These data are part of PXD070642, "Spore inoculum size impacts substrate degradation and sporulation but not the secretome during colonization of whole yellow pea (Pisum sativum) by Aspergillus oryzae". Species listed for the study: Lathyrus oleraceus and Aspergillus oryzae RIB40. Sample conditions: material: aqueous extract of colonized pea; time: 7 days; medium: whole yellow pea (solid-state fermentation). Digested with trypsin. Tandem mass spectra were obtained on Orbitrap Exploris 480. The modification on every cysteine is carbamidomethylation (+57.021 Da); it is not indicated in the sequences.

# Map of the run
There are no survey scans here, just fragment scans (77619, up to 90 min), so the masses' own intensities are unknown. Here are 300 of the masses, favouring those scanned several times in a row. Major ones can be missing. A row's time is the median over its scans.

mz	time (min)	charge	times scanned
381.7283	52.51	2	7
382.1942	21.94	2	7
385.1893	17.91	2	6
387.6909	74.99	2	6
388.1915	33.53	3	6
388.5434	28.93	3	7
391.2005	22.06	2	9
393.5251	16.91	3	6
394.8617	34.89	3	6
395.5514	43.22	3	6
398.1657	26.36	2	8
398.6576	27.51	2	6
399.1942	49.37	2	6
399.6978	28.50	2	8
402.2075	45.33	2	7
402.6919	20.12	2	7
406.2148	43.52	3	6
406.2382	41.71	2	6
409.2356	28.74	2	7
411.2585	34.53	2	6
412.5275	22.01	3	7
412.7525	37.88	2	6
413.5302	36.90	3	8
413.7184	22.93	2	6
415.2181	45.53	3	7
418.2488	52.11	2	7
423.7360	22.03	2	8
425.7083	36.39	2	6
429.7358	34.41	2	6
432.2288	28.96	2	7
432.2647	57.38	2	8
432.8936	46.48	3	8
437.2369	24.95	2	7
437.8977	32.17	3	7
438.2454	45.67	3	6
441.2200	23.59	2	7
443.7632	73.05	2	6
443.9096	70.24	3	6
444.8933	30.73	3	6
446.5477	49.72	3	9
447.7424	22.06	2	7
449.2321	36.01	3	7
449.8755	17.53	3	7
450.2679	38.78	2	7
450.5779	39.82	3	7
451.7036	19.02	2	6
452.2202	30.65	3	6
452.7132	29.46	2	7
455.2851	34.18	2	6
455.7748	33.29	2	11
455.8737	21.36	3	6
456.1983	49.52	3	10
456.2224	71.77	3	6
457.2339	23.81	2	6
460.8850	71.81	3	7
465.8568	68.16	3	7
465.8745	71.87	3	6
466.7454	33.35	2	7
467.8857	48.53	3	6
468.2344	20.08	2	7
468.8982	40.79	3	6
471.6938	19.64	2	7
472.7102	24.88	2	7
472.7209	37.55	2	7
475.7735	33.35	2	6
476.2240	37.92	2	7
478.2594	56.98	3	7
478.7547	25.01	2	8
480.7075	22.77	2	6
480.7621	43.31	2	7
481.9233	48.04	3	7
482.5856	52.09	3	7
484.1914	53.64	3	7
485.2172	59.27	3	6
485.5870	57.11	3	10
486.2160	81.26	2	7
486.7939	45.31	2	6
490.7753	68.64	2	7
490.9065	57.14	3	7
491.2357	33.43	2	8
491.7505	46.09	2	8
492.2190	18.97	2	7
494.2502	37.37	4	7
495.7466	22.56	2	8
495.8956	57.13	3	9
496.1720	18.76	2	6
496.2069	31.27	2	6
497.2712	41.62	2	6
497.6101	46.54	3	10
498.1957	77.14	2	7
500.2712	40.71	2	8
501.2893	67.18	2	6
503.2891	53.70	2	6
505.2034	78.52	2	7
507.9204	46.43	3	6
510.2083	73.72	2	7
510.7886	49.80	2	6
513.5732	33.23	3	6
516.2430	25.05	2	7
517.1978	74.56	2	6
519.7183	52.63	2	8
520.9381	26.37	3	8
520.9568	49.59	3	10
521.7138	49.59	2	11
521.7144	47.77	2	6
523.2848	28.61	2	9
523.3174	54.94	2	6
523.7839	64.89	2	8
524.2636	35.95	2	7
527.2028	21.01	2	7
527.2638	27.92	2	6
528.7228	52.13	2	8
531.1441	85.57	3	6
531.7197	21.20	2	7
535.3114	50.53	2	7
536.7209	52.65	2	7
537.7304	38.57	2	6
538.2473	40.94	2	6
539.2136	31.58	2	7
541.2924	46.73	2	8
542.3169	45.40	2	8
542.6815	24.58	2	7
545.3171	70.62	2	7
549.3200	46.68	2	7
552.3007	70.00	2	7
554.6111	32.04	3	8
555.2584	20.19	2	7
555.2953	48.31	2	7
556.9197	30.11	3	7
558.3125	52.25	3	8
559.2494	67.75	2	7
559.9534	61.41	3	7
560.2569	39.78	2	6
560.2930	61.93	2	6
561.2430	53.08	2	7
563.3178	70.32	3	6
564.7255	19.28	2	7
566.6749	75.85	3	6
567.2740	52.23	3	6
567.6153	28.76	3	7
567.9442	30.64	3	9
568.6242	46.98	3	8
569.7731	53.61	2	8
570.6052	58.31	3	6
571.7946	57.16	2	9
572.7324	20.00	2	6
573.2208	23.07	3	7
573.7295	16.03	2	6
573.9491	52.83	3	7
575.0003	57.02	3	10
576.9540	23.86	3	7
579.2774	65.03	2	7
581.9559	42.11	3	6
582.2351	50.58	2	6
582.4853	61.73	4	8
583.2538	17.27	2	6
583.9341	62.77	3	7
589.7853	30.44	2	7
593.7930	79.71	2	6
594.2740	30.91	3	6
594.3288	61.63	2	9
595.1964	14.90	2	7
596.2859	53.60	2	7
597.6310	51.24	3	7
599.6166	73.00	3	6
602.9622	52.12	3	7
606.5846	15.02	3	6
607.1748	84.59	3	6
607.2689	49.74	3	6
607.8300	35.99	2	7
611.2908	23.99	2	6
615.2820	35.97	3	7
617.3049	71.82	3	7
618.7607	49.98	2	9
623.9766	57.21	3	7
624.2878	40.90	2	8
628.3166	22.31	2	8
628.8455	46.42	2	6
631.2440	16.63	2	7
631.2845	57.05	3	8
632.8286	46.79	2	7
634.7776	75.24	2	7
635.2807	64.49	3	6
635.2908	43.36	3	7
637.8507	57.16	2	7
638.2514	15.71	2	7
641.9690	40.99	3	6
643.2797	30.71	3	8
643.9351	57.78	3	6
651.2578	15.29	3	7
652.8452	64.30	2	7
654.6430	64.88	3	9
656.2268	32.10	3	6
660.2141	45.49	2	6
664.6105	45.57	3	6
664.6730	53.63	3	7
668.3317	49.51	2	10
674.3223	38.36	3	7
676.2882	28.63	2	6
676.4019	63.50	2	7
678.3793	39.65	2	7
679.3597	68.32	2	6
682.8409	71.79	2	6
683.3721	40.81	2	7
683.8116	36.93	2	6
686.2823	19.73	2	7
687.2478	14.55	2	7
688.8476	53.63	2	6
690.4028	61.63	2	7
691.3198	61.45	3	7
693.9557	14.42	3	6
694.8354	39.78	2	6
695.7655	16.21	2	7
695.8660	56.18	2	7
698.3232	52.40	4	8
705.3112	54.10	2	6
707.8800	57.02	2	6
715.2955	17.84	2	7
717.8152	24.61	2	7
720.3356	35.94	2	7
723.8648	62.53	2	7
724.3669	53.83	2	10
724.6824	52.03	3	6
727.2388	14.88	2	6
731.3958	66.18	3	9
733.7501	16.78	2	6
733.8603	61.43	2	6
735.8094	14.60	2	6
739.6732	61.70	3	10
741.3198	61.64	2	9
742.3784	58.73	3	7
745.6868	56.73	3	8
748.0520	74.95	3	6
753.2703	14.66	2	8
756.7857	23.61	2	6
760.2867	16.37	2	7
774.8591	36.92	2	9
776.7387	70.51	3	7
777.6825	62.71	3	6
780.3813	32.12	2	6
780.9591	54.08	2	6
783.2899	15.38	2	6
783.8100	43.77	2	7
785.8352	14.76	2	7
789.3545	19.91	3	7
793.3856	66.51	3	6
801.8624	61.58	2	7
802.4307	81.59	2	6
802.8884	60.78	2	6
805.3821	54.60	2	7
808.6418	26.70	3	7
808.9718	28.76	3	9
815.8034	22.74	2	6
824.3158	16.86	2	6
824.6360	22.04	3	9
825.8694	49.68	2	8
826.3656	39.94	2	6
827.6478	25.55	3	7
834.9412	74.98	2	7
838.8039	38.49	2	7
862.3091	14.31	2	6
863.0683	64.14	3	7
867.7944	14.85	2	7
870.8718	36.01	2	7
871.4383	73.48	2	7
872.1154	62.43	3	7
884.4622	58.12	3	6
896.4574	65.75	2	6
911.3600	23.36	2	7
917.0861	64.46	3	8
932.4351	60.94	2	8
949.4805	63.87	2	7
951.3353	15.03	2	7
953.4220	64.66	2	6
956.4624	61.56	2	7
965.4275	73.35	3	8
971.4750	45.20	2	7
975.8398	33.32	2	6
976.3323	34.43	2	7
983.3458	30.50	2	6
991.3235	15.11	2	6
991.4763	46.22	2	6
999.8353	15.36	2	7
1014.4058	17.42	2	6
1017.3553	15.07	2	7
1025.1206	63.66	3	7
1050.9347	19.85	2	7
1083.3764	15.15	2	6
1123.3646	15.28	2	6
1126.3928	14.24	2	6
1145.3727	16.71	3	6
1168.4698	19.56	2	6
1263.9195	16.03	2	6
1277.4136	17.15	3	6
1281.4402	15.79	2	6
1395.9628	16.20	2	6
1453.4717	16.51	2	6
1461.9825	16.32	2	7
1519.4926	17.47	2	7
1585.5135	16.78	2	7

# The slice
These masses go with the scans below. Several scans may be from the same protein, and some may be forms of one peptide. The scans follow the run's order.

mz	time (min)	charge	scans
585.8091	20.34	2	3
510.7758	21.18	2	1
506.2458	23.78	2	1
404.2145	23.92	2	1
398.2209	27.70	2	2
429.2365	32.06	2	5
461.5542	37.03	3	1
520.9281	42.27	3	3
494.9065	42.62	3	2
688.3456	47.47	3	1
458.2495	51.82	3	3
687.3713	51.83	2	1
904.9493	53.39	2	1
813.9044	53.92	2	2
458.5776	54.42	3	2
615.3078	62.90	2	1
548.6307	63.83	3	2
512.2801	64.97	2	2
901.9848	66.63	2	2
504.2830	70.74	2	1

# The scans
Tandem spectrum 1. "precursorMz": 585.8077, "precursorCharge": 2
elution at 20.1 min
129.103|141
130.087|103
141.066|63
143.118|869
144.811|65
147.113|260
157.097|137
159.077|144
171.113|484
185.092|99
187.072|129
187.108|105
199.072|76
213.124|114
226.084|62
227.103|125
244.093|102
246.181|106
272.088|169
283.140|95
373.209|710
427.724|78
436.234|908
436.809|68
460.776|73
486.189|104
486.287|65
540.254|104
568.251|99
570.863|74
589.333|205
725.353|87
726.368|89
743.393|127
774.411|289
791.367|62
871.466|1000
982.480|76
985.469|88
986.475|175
Labelled peaks: 147.113 -> y1; 246.181 -> y2; 589.333 -> y5; 774.411 -> y7; 871.466 -> y8; 436.234 -> y8^2+; 171.113 -> b2; 129.103 -> y1-H2O; 130.087 -> y1-NH3; 427.724 -> y8-NH3^2+; 143.118 -> a2; 227.103 -> int EP; 283.140 -> int PGQ
Candidates:
- GIEPGQSQQVK [confident]

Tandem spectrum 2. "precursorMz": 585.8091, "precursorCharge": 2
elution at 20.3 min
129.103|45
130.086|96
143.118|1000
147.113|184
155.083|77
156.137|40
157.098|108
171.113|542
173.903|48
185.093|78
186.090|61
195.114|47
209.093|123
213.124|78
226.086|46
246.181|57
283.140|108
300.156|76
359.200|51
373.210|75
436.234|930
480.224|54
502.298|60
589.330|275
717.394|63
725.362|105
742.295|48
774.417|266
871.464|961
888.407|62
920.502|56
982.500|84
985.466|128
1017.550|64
The same precursor as scan 1 and at about the same time. The peaks in common include scan 1's b2, y1, y2, y5, y7, y8 and y8^2+.
Labelled peaks: 147.113 -> y1; 246.181 -> y2; 502.298 -> y4; 589.330 -> y5; 717.394 -> y6; 359.200 -> y6^2+; 774.417 -> y7; 871.464 -> y8; 436.234 -> y8^2+; 171.113 -> b2; 300.156 -> b3; 129.103 -> y1-H2O; 130.086 -> y1-NH3; 982.500 -> y9-H2O; 143.118 -> a2; 155.083 -> int PG; 283.140 -> int PGQ
Candidates:
- GIEPGQSQQVK [confident]

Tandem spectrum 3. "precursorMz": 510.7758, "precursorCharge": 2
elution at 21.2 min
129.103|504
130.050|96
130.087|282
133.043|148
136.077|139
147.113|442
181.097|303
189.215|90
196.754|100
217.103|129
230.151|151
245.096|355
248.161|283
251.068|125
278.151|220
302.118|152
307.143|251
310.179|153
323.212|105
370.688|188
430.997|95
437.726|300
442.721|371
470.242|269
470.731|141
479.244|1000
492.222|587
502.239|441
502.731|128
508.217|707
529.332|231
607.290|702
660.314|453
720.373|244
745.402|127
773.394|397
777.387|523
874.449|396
Labelled peaks: 147.113 -> y1; 248.161 -> y2; 529.332 -> y5; 492.222 -> b4; 660.314 -> b6; 773.394 -> b7; 874.449 -> b8; 437.726 -> b8^2+; 129.103 -> y1-H2O; 130.087 -> y1-NH3; 230.151 -> y2-H2O; 745.402 -> a7; 136.077 -> immonium Y
Candidates:
- GRYDPAITK [likely]
Apparently also in the isolation window: M[Oxidation]PGIVSNCK (2+, m/z 511.24): 245.096 -> b2; 302.118 -> b3; 307.143 -> y2; 508.217 -> y4; 607.290 -> y5; 720.373 -> y6

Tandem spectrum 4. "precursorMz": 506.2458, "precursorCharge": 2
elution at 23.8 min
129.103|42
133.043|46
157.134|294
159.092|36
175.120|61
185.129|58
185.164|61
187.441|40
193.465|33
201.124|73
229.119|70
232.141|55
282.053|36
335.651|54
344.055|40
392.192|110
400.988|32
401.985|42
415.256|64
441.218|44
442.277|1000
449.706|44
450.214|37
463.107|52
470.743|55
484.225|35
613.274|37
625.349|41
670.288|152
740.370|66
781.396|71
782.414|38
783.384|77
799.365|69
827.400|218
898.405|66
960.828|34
Labelled peaks: 175.120 -> y1; 232.141 -> y2; 484.225 -> y4; 613.274 -> y5; 670.288 -> y6; 335.651 -> y6^2+; 783.384 -> y7; 392.192 -> y7^2+; 898.405 -> y8; 449.706 -> y8^2+; 229.119 -> b2; 201.124 -> a2
Candidates:
- LDLGEHDGR [confident]

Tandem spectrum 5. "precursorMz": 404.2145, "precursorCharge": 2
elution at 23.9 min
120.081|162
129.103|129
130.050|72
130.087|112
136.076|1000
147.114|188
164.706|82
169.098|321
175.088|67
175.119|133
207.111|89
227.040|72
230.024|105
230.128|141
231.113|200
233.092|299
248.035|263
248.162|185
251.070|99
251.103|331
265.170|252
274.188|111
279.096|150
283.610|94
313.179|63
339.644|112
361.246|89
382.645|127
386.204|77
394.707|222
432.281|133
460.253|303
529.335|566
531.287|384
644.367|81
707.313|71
Labelled peaks: 147.114 -> y1; 248.162 -> y2; 361.246 -> y3; 432.281 -> y4; 529.335 -> y5; 265.170 -> y5^2+; 644.367 -> y6; 279.096 -> b2; 129.103 -> y1-H2O; 130.087 -> y1-NH3; 251.103 -> a2; 169.098 -> int PA; 136.076 -> immonium Y
Candidates:
- YDPAITK [confident]

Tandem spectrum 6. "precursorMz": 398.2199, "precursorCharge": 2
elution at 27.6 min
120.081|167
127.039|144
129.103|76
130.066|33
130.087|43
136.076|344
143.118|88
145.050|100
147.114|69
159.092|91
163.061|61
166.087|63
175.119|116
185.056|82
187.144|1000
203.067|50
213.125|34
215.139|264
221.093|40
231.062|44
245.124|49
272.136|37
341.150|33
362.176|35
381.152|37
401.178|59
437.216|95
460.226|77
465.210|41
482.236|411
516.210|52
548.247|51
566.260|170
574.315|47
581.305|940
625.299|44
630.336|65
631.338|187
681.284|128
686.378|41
Labelled peaks: 175.119 -> y1; 482.236 -> y4; 581.305 -> y5; 215.139 -> b2; 245.124 -> y2-NH3; 465.210 -> y4-NH3; 187.144 -> a2; 221.093 -> int GY; 136.076 -> immonium Y
Candidates:
- TLVGYSR [probable]

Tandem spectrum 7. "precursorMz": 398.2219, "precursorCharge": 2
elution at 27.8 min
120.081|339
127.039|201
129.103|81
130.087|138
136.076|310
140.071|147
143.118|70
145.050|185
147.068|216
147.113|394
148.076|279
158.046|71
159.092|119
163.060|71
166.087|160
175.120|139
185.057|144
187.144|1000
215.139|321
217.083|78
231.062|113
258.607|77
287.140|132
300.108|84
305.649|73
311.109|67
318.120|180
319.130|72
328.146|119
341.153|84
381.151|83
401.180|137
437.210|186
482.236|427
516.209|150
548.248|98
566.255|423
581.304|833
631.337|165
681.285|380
Same precursor as scan 6 and at about the same time. Shared peaks include scan 6's b2, y1, y4 and y5.
Labelled peaks: 175.120 -> y1; 482.236 -> y4; 581.304 -> y5; 215.139 -> b2; 187.144 -> a2; 136.076 -> immonium Y
Candidates:
- TLVGYSR [likely]

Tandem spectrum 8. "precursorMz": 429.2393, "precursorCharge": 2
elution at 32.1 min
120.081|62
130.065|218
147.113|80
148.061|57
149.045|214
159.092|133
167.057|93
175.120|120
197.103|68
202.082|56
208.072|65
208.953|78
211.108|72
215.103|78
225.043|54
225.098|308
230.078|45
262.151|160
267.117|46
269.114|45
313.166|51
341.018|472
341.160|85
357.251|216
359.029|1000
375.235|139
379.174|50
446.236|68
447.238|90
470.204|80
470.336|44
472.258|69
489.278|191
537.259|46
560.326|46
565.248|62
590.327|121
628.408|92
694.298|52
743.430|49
Labelled peaks: 147.113 -> y1; 357.251 -> y3; 470.336 -> y4; 628.408 -> y6; 743.430 -> y7; 230.078 -> b2; 202.082 -> a2
Candidates:
- NDGTLPLK [probable]

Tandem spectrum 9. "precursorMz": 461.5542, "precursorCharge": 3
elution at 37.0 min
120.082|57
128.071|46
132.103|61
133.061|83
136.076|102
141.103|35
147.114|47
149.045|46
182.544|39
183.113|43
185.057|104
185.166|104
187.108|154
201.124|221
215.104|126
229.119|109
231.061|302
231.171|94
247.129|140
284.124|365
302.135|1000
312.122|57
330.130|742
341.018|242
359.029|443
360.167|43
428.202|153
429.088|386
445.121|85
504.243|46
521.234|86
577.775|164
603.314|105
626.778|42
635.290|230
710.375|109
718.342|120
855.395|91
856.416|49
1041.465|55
Relative to scan 4, the neutral mass is about 371.16 Da heavier. Recurring here: scan 4's b2. Moved by the same mass, divided by the ion's charge: scan 4's y2 to 603.314 (y5 here), y4 to 855.395 (y7 here), y6 to 1041.465 (y9 here), y6^2+ to 521.234 (y9^2+ here), y7^2+ to 577.775 (y10^2+ here).
Labelled peaks: 603.314 -> y5; 718.342 -> y6; 855.395 -> y7; 428.202 -> y7^2+; 1041.465 -> y9; 521.234 -> y9^2+; 577.775 -> y10^2+; 635.290 -> y11^2+; 229.119 -> b2; 626.778 -> y11-NH3^2+; 201.124 -> a2
Candidates:
- LDLGEHDGRELE [confident]

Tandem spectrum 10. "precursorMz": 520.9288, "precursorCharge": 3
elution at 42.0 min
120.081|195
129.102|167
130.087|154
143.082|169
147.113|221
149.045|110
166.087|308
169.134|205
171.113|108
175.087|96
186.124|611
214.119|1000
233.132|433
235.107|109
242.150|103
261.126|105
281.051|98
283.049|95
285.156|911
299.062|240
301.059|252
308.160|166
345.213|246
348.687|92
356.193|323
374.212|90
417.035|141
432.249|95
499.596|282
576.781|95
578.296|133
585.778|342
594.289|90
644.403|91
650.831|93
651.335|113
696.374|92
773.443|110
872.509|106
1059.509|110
Labelled peaks: 147.113 -> y1; 345.213 -> y3; 696.374 -> y6; 348.687 -> y6^2+; 1059.509 -> y9; 594.289 -> y10^2+; 650.831 -> y11^2+; 261.126 -> b2; 374.212 -> b3; 129.102 -> y1-H2O; 130.087 -> y1-NH3; 585.778 -> y10-NH3^2+; 233.132 -> a2; 499.596 -> precursor-CH4SO^3+; 120.081 -> immonium F; 651.335 -> y11^2+ 13C
Candidates:
- M[Oxidation]LIQESFHDVPTK [confident]

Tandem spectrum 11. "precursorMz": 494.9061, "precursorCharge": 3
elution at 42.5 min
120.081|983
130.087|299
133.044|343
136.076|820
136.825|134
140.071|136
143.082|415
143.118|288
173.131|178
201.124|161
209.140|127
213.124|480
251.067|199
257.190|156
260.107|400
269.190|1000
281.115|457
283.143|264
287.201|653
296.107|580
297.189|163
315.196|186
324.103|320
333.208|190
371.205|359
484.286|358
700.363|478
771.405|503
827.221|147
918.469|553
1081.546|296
Labelled peaks: 371.205 -> y3; 484.286 -> y4; 700.363 -> y6; 771.405 -> y7; 918.469 -> y8; 143.082 -> b2; 130.087 -> y1-NH3; 260.107 -> int VC; 296.107 -> int CY-CO; 324.103 -> int CY; 120.081 -> immonium F; 133.044 -> immonium C(cam); 136.076 -> immonium Y
Candidates:
- AAVCYFATDIHSK [confident]

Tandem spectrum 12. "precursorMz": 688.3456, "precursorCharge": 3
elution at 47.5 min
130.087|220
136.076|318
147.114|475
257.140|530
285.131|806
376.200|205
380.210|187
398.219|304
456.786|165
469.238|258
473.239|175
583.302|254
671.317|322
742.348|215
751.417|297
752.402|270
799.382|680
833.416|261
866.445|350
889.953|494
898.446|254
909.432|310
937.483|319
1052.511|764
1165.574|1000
Labelled peaks: 147.114 -> y1; 751.417 -> y6; 866.445 -> y7; 937.483 -> y8; 469.238 -> y8^2+; 1052.511 -> y9; 1165.574 -> y10; 583.302 -> y10^2+; 833.416 -> y16^2+; 889.953 -> y17^2+; 285.131 -> b2; 398.219 -> b3; 671.317 -> b6; 742.348 -> b7; 799.382 -> b8; 898.446 -> b9; 909.432 -> b17^2+; 130.087 -> y1-NH3; 380.210 -> b3-H2O; 257.140 -> a2; 136.076 -> immonium Y
Candidates:
- HFIDTGAGVIDADYRGEVK [confident]

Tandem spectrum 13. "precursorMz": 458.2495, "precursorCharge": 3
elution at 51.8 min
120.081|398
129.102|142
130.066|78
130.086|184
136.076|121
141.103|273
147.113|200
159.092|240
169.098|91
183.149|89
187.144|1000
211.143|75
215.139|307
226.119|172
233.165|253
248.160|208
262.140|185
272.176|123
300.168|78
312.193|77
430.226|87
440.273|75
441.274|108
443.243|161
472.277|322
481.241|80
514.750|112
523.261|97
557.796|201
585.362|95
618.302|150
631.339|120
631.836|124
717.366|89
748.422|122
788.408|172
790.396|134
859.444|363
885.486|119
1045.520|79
Labelled peaks: 147.113 -> y1; 481.241 -> y4; 618.302 -> y5; 717.366 -> y6; 788.408 -> y7; 859.444 -> y8; 430.226 -> y8^2+; 1045.520 -> y9; 523.261 -> y9^2+; 215.139 -> b2; 129.102 -> y1-H2O; 130.086 -> y1-NH3; 514.750 -> y9-NH3^2+; 187.144 -> a2; 272.176 -> int IW-CO; 300.168 -> int IW; 136.076 -> immonium Y; 159.092 -> immonium W
Candidates:
- TLIWAAVHNGYK [confident]

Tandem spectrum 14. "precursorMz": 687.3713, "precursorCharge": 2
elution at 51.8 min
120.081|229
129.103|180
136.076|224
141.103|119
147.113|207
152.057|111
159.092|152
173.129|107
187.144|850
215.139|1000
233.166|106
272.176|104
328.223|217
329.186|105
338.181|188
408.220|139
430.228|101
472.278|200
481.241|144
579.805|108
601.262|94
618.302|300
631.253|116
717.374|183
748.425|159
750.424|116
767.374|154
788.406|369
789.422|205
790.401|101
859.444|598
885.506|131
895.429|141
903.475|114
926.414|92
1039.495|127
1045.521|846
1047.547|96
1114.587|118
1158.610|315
Labelled peaks: 147.113 -> y1; 481.241 -> y4; 618.302 -> y5; 717.374 -> y6; 788.406 -> y7; 859.444 -> y8; 430.228 -> y8^2+; 1045.521 -> y9; 1158.610 -> y10; 579.805 -> y10^2+; 215.139 -> b2; 328.223 -> b3; 129.103 -> y1-H2O; 187.144 -> a2; 136.076 -> immonium Y; 159.092 -> immonium W
Candidates:
- TLIWAAVHNGYK via the M+1 peak [confident]

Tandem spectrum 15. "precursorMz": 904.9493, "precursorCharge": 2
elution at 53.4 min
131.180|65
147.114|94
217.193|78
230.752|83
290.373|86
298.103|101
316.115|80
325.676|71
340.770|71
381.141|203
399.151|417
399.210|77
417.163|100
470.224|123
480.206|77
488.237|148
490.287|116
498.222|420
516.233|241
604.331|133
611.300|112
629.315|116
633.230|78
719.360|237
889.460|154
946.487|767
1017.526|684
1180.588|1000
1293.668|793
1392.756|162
Labelled peaks: 147.114 -> y1; 490.287 -> y4; 604.331 -> y5; 719.360 -> y6; 889.460 -> y8; 946.487 -> y9; 1017.526 -> y10; 1180.588 -> y11; 1293.668 -> y12; 1392.756 -> y13; 316.115 -> b3; 417.163 -> b4; 516.233 -> b5; 629.315 -> b6; 298.103 -> b3-H2O; 399.151 -> b4-H2O; 498.222 -> b5-H2O; 611.300 -> b6-H2O; 488.237 -> a5
Candidates:
- EADTVIYAGGIDNTIEK [confident]

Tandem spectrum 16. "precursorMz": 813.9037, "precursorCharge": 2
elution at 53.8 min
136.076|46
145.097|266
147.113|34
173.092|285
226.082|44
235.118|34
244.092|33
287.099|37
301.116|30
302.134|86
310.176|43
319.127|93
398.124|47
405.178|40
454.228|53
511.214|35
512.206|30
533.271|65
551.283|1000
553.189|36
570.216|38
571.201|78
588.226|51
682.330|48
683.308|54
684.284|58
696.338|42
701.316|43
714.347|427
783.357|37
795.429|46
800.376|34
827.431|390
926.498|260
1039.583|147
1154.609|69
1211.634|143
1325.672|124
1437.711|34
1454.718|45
Labelled peaks: 147.113 -> y1; 310.176 -> y2; 454.228 -> y4; 551.283 -> y5; 714.347 -> y6; 827.431 -> y7; 926.498 -> y8; 1039.583 -> y9; 1154.609 -> y10; 1211.634 -> y11; 1325.672 -> y12; 1454.718 -> y13; 173.092 -> b2; 302.134 -> b3; 588.226 -> b6; 701.316 -> b7; 800.376 -> b8; 533.271 -> y5-H2O; 696.338 -> y6-H2O; 570.216 -> b6-H2O; 571.201 -> b6-NH3; 684.284 -> b7-NH3; 783.357 -> b8-NH3; 145.097 -> a2; 226.082 -> int EN-H2O; 244.092 -> int EN; 287.099 -> int NGD; 301.116 -> int ENG; 405.178 -> int YPGS; 136.076 -> immonium Y
Candidates:
- TAENGDLVLYPGSYK [confident]

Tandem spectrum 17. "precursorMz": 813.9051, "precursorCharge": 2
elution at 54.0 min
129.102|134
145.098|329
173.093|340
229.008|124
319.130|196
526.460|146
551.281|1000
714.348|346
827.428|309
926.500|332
Same precursor as scan 16 and at about the same time. Shared peaks include scan 16's b2, y5, y6, y7 and y8.
Labelled peaks: 551.281 -> y5; 714.348 -> y6; 827.428 -> y7; 926.500 -> y8; 173.093 -> b2; 129.102 -> y1-H2O; 145.098 -> a2
Candidates:
- TAENGDLVLYPGSYK [probable]

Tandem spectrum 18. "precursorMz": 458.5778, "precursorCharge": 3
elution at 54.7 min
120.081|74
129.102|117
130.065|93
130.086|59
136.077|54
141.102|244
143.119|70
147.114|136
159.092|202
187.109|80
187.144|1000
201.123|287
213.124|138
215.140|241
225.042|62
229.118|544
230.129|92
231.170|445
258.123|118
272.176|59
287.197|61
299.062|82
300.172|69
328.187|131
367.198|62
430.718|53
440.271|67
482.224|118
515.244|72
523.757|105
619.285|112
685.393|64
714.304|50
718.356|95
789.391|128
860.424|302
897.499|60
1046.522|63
Relative to scan 13, this peptide measures about 0.98 Da heavier. The peaks in common include that scan's b2 and y1. Shifted by that mass: scan 13's y4 to 482.224, y5 to 619.285, y6 to 718.356, y7 to 789.391, y8 to 860.424.
Labelled peaks: 147.114 -> y1; 367.198 -> y3; 482.224 -> y4; 619.285 -> y5; 718.356 -> y6; 789.391 -> y7; 860.424 -> y8; 430.718 -> y8^2+; 1046.522 -> y9; 523.757 -> y9^2+; 215.140 -> b2; 129.102 -> y1-H2O; 130.086 -> y1-NH3; 515.244 -> y9-NH3^2+; 187.144 -> a2; 230.129 -> int WA-CO; 258.123 -> int WA; 272.176 -> int IW-CO; 300.172 -> int IW; 136.077 -> immonium Y; 159.092 -> immonium W
Candidates:
- TLIWAAVHN[Deamidated]GYK [confident]

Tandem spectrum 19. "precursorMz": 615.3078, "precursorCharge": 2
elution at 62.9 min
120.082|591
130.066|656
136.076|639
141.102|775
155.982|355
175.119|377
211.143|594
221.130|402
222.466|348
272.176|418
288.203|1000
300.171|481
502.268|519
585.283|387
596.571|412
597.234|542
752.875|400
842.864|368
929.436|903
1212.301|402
Labelled peaks: no ion series assigned
Candidates: no peptide assigned

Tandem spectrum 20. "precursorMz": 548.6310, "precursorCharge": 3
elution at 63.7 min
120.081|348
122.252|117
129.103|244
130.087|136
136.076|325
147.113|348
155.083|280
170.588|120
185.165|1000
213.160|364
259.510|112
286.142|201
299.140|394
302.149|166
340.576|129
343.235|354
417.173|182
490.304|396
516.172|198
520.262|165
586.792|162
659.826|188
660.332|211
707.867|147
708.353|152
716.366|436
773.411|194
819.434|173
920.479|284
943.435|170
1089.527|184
Labelled peaks: 147.113 -> y1; 343.235 -> y3; 490.304 -> y4; 920.479 -> y8; 659.826 -> y11^2+; 716.366 -> y12^2+; 213.160 -> b2; 129.103 -> y1-H2O; 130.087 -> y1-NH3; 520.262 -> y9-H2O^2+; 185.165 -> a2; 120.081 -> immonium F; 660.332 -> y11^2+ 13C
Candidates:
- VLLFNHSEVDFPVK [probable]

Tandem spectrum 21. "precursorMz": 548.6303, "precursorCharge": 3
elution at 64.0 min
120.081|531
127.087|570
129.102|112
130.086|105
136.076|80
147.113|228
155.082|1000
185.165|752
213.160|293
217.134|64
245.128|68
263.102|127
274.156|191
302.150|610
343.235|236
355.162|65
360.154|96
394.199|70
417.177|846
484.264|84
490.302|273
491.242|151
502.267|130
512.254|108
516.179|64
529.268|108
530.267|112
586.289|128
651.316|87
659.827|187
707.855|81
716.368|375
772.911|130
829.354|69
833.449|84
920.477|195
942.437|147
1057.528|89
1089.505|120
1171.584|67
The same precursor as scan 20 and at about the same time. Recurring here: that scan's b2, y1, y3, y4, y8, y11^2+ and y12^2+.
Labelled peaks: 147.113 -> y1; 343.235 -> y3; 490.302 -> y4; 833.449 -> y7; 920.477 -> y8; 1057.528 -> y9; 529.268 -> y9^2+; 1171.584 -> y10; 586.289 -> y10^2+; 659.827 -> y11^2+; 716.368 -> y12^2+; 772.911 -> y13^2+; 213.160 -> b2; 129.102 -> y1-H2O; 130.086 -> y1-NH3; 651.316 -> y11-NH3^2+; 707.855 -> y12-NH3^2+; 185.165 -> a2; 217.134 -> int FP-CO; 245.128 -> int FP; 263.102 -> int DF; 360.154 -> int DFP; 120.081 -> immonium F
Candidates:
- VLLFNHSEVDFPVK [confident]

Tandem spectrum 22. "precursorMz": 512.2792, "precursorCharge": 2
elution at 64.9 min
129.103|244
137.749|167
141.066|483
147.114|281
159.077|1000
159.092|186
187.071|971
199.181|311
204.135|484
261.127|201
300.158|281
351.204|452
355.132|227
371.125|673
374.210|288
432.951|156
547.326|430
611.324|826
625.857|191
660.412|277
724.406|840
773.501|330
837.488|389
Labelled peaks: 147.114 -> y1; 204.135 -> y2; 351.204 -> y3; 611.324 -> y5; 724.406 -> y6; 837.488 -> y7; 187.071 -> b2; 300.158 -> b3; 129.103 -> y1-H2O; 547.326 -> y5-CH4SO; 660.412 -> y6-CH4SO; 159.077 -> a2; 261.127 -> int IM[Oxidation]; 374.210 -> int LIM[Oxidation]
Candidates:
- GELIM[Oxidation]IFGK [confident]

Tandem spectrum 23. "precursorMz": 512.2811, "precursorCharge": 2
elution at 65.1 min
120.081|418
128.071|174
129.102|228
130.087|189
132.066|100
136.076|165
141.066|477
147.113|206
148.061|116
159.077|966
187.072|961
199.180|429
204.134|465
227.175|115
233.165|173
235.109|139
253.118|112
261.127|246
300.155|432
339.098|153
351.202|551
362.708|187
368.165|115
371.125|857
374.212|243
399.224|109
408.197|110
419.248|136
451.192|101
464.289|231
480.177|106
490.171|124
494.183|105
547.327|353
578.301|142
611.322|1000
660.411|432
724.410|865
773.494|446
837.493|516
The same precursor as scan 22 and at about the same time. The peaks in common include scan 22's b2, b3, y1, y2, y3, y5, y6 and y7.
Labelled peaks: 147.113 -> y1; 204.134 -> y2; 351.202 -> y3; 464.289 -> y4; 611.322 -> y5; 724.410 -> y6; 362.708 -> y6^2+; 837.493 -> y7; 419.248 -> y7^2+; 187.072 -> b2; 300.155 -> b3; 129.102 -> y1-H2O; 130.087 -> y1-NH3; 547.327 -> y5-CH4SO; 660.411 -> y6-CH4SO; 773.494 -> y7-CH4SO; 159.077 -> a2; 199.180 -> int LI-CO; 227.175 -> int LI; 261.127 -> int IM[Oxidation]; 374.212 -> int LIM[Oxidation]; 408.197 -> int M[Oxidation]IF; 120.081 -> immonium F
Candidates:
- GELIM[Oxidation]IFGK [confident]

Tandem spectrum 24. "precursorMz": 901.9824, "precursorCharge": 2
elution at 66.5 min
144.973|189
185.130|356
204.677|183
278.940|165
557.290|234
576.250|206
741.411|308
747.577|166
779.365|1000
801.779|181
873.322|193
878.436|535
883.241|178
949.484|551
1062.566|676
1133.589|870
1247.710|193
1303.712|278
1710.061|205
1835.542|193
Labelled peaks: 779.365 -> y7; 878.436 -> y8; 949.484 -> y9; 1062.566 -> y10; 1133.589 -> y11; 1303.712 -> y13; 185.130 -> b2; 557.290 -> b6; 741.411 -> b8
Candidates:
- ALVDTGIAIAVPEGTYGR [probable]

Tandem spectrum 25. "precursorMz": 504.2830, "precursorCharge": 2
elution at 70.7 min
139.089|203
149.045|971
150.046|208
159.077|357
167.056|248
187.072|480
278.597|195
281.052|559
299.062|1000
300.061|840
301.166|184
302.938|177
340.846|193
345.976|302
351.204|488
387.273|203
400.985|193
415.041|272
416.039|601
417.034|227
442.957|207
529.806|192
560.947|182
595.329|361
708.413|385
Relative to scan 22, this peptide measures about 15.99 Da lighter. Shared peaks include that scan's b2 and y3. Shifted by that mass: scan 22's y5 to 595.329, y6 to 708.413.
Labelled peaks: 351.204 -> y3; 595.329 -> y5; 708.413 -> y6; 187.072 -> b2; 159.077 -> a2
Candidates:
- GELIMIFGK [confident]

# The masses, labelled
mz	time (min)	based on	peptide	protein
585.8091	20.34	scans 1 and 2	GIEPGQSQQVK	bxlB
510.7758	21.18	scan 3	GRYDPAITK (uncertain)	DNA, SC012 (Q2UBK2), if the peptide is right
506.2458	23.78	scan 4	LDLGEHDGR	DNA, SC012 (Q2UBK2)
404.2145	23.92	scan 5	YDPAITK	DNA, SC012 (Q2UBK2)
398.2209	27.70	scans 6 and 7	TLVGYSR	bxlB
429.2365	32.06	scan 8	NDGTLPLK	bxlB
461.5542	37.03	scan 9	LDLGEHDGRELE	DNA, SC012 (Q2UBK2)
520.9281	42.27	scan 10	M[Oxidation]LIQESFHDVPTK	DNA, SC012 (Q2UBK2)
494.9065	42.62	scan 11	AAVCYFATDIHSK	DNA, SC012 (Q2UBK2)
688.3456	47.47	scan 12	HFIDTGAGVIDADYRGEVK	Deoxyuridine 5'-triphosphate nucleotidohydrolase (Q2URL5)
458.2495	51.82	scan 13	TLIWAAVHNGYK	bxlB
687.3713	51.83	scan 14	TLIWAAVHNGYK via the M+1 peak	bxlB
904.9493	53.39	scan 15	EADTVIYAGGIDNTIEK	bxlB
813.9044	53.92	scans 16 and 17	TAENGDLVLYPGSYK	bxlB
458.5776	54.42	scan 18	TLIWAAVHN[Deamidated]GYK	bxlB
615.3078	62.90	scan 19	unknown	-
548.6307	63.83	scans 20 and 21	VLLFNHSEVDFPVK	Deoxyuridine 5'-triphosphate nucleotidohydrolase (Q2URL5)
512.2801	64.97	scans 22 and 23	GELIM[Oxidation]IFGK	DNA, SC012 (Q2UBK2)
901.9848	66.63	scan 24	ALVDTGIAIAVPEGTYGR	Deoxyuridine 5'-triphosphate nucleotidohydrolase (Q2URL5)
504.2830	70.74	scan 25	GELIMIFGK	DNA, SC012 (Q2UBK2)

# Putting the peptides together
- Scans 1, 2, 6, 8, 13, 14, 15, 16, 17 and 18: 6 peptides of Probable exo-1,4-beta-xylosidase bxlB (bxlB, Q2TYT2). These scans cover residues 422-429, 460-471, 497-513, 711-717, 720-730 and 741-755 of its 797 residues. Scan 7 may belong here too.
- Scans 4, 5, 9, 10, 11, 22, 23 and 25: 6 peptides of DNA, SC012 (AO090012000964, Q2UBK2). These scans cover residues 1-13, 120-132, 151-159, 205-211 and 227-238 of its 243 residues. Scan 3 may belong here too.
- Scans 12, 20, 21 and 24: 3 peptides of Deoxyuridine 5'-triphosphate nucleotidohydrolase (AO090005000780, Q2URL5). These scans cover residues 95-112 and 123-155 of its 195 residues.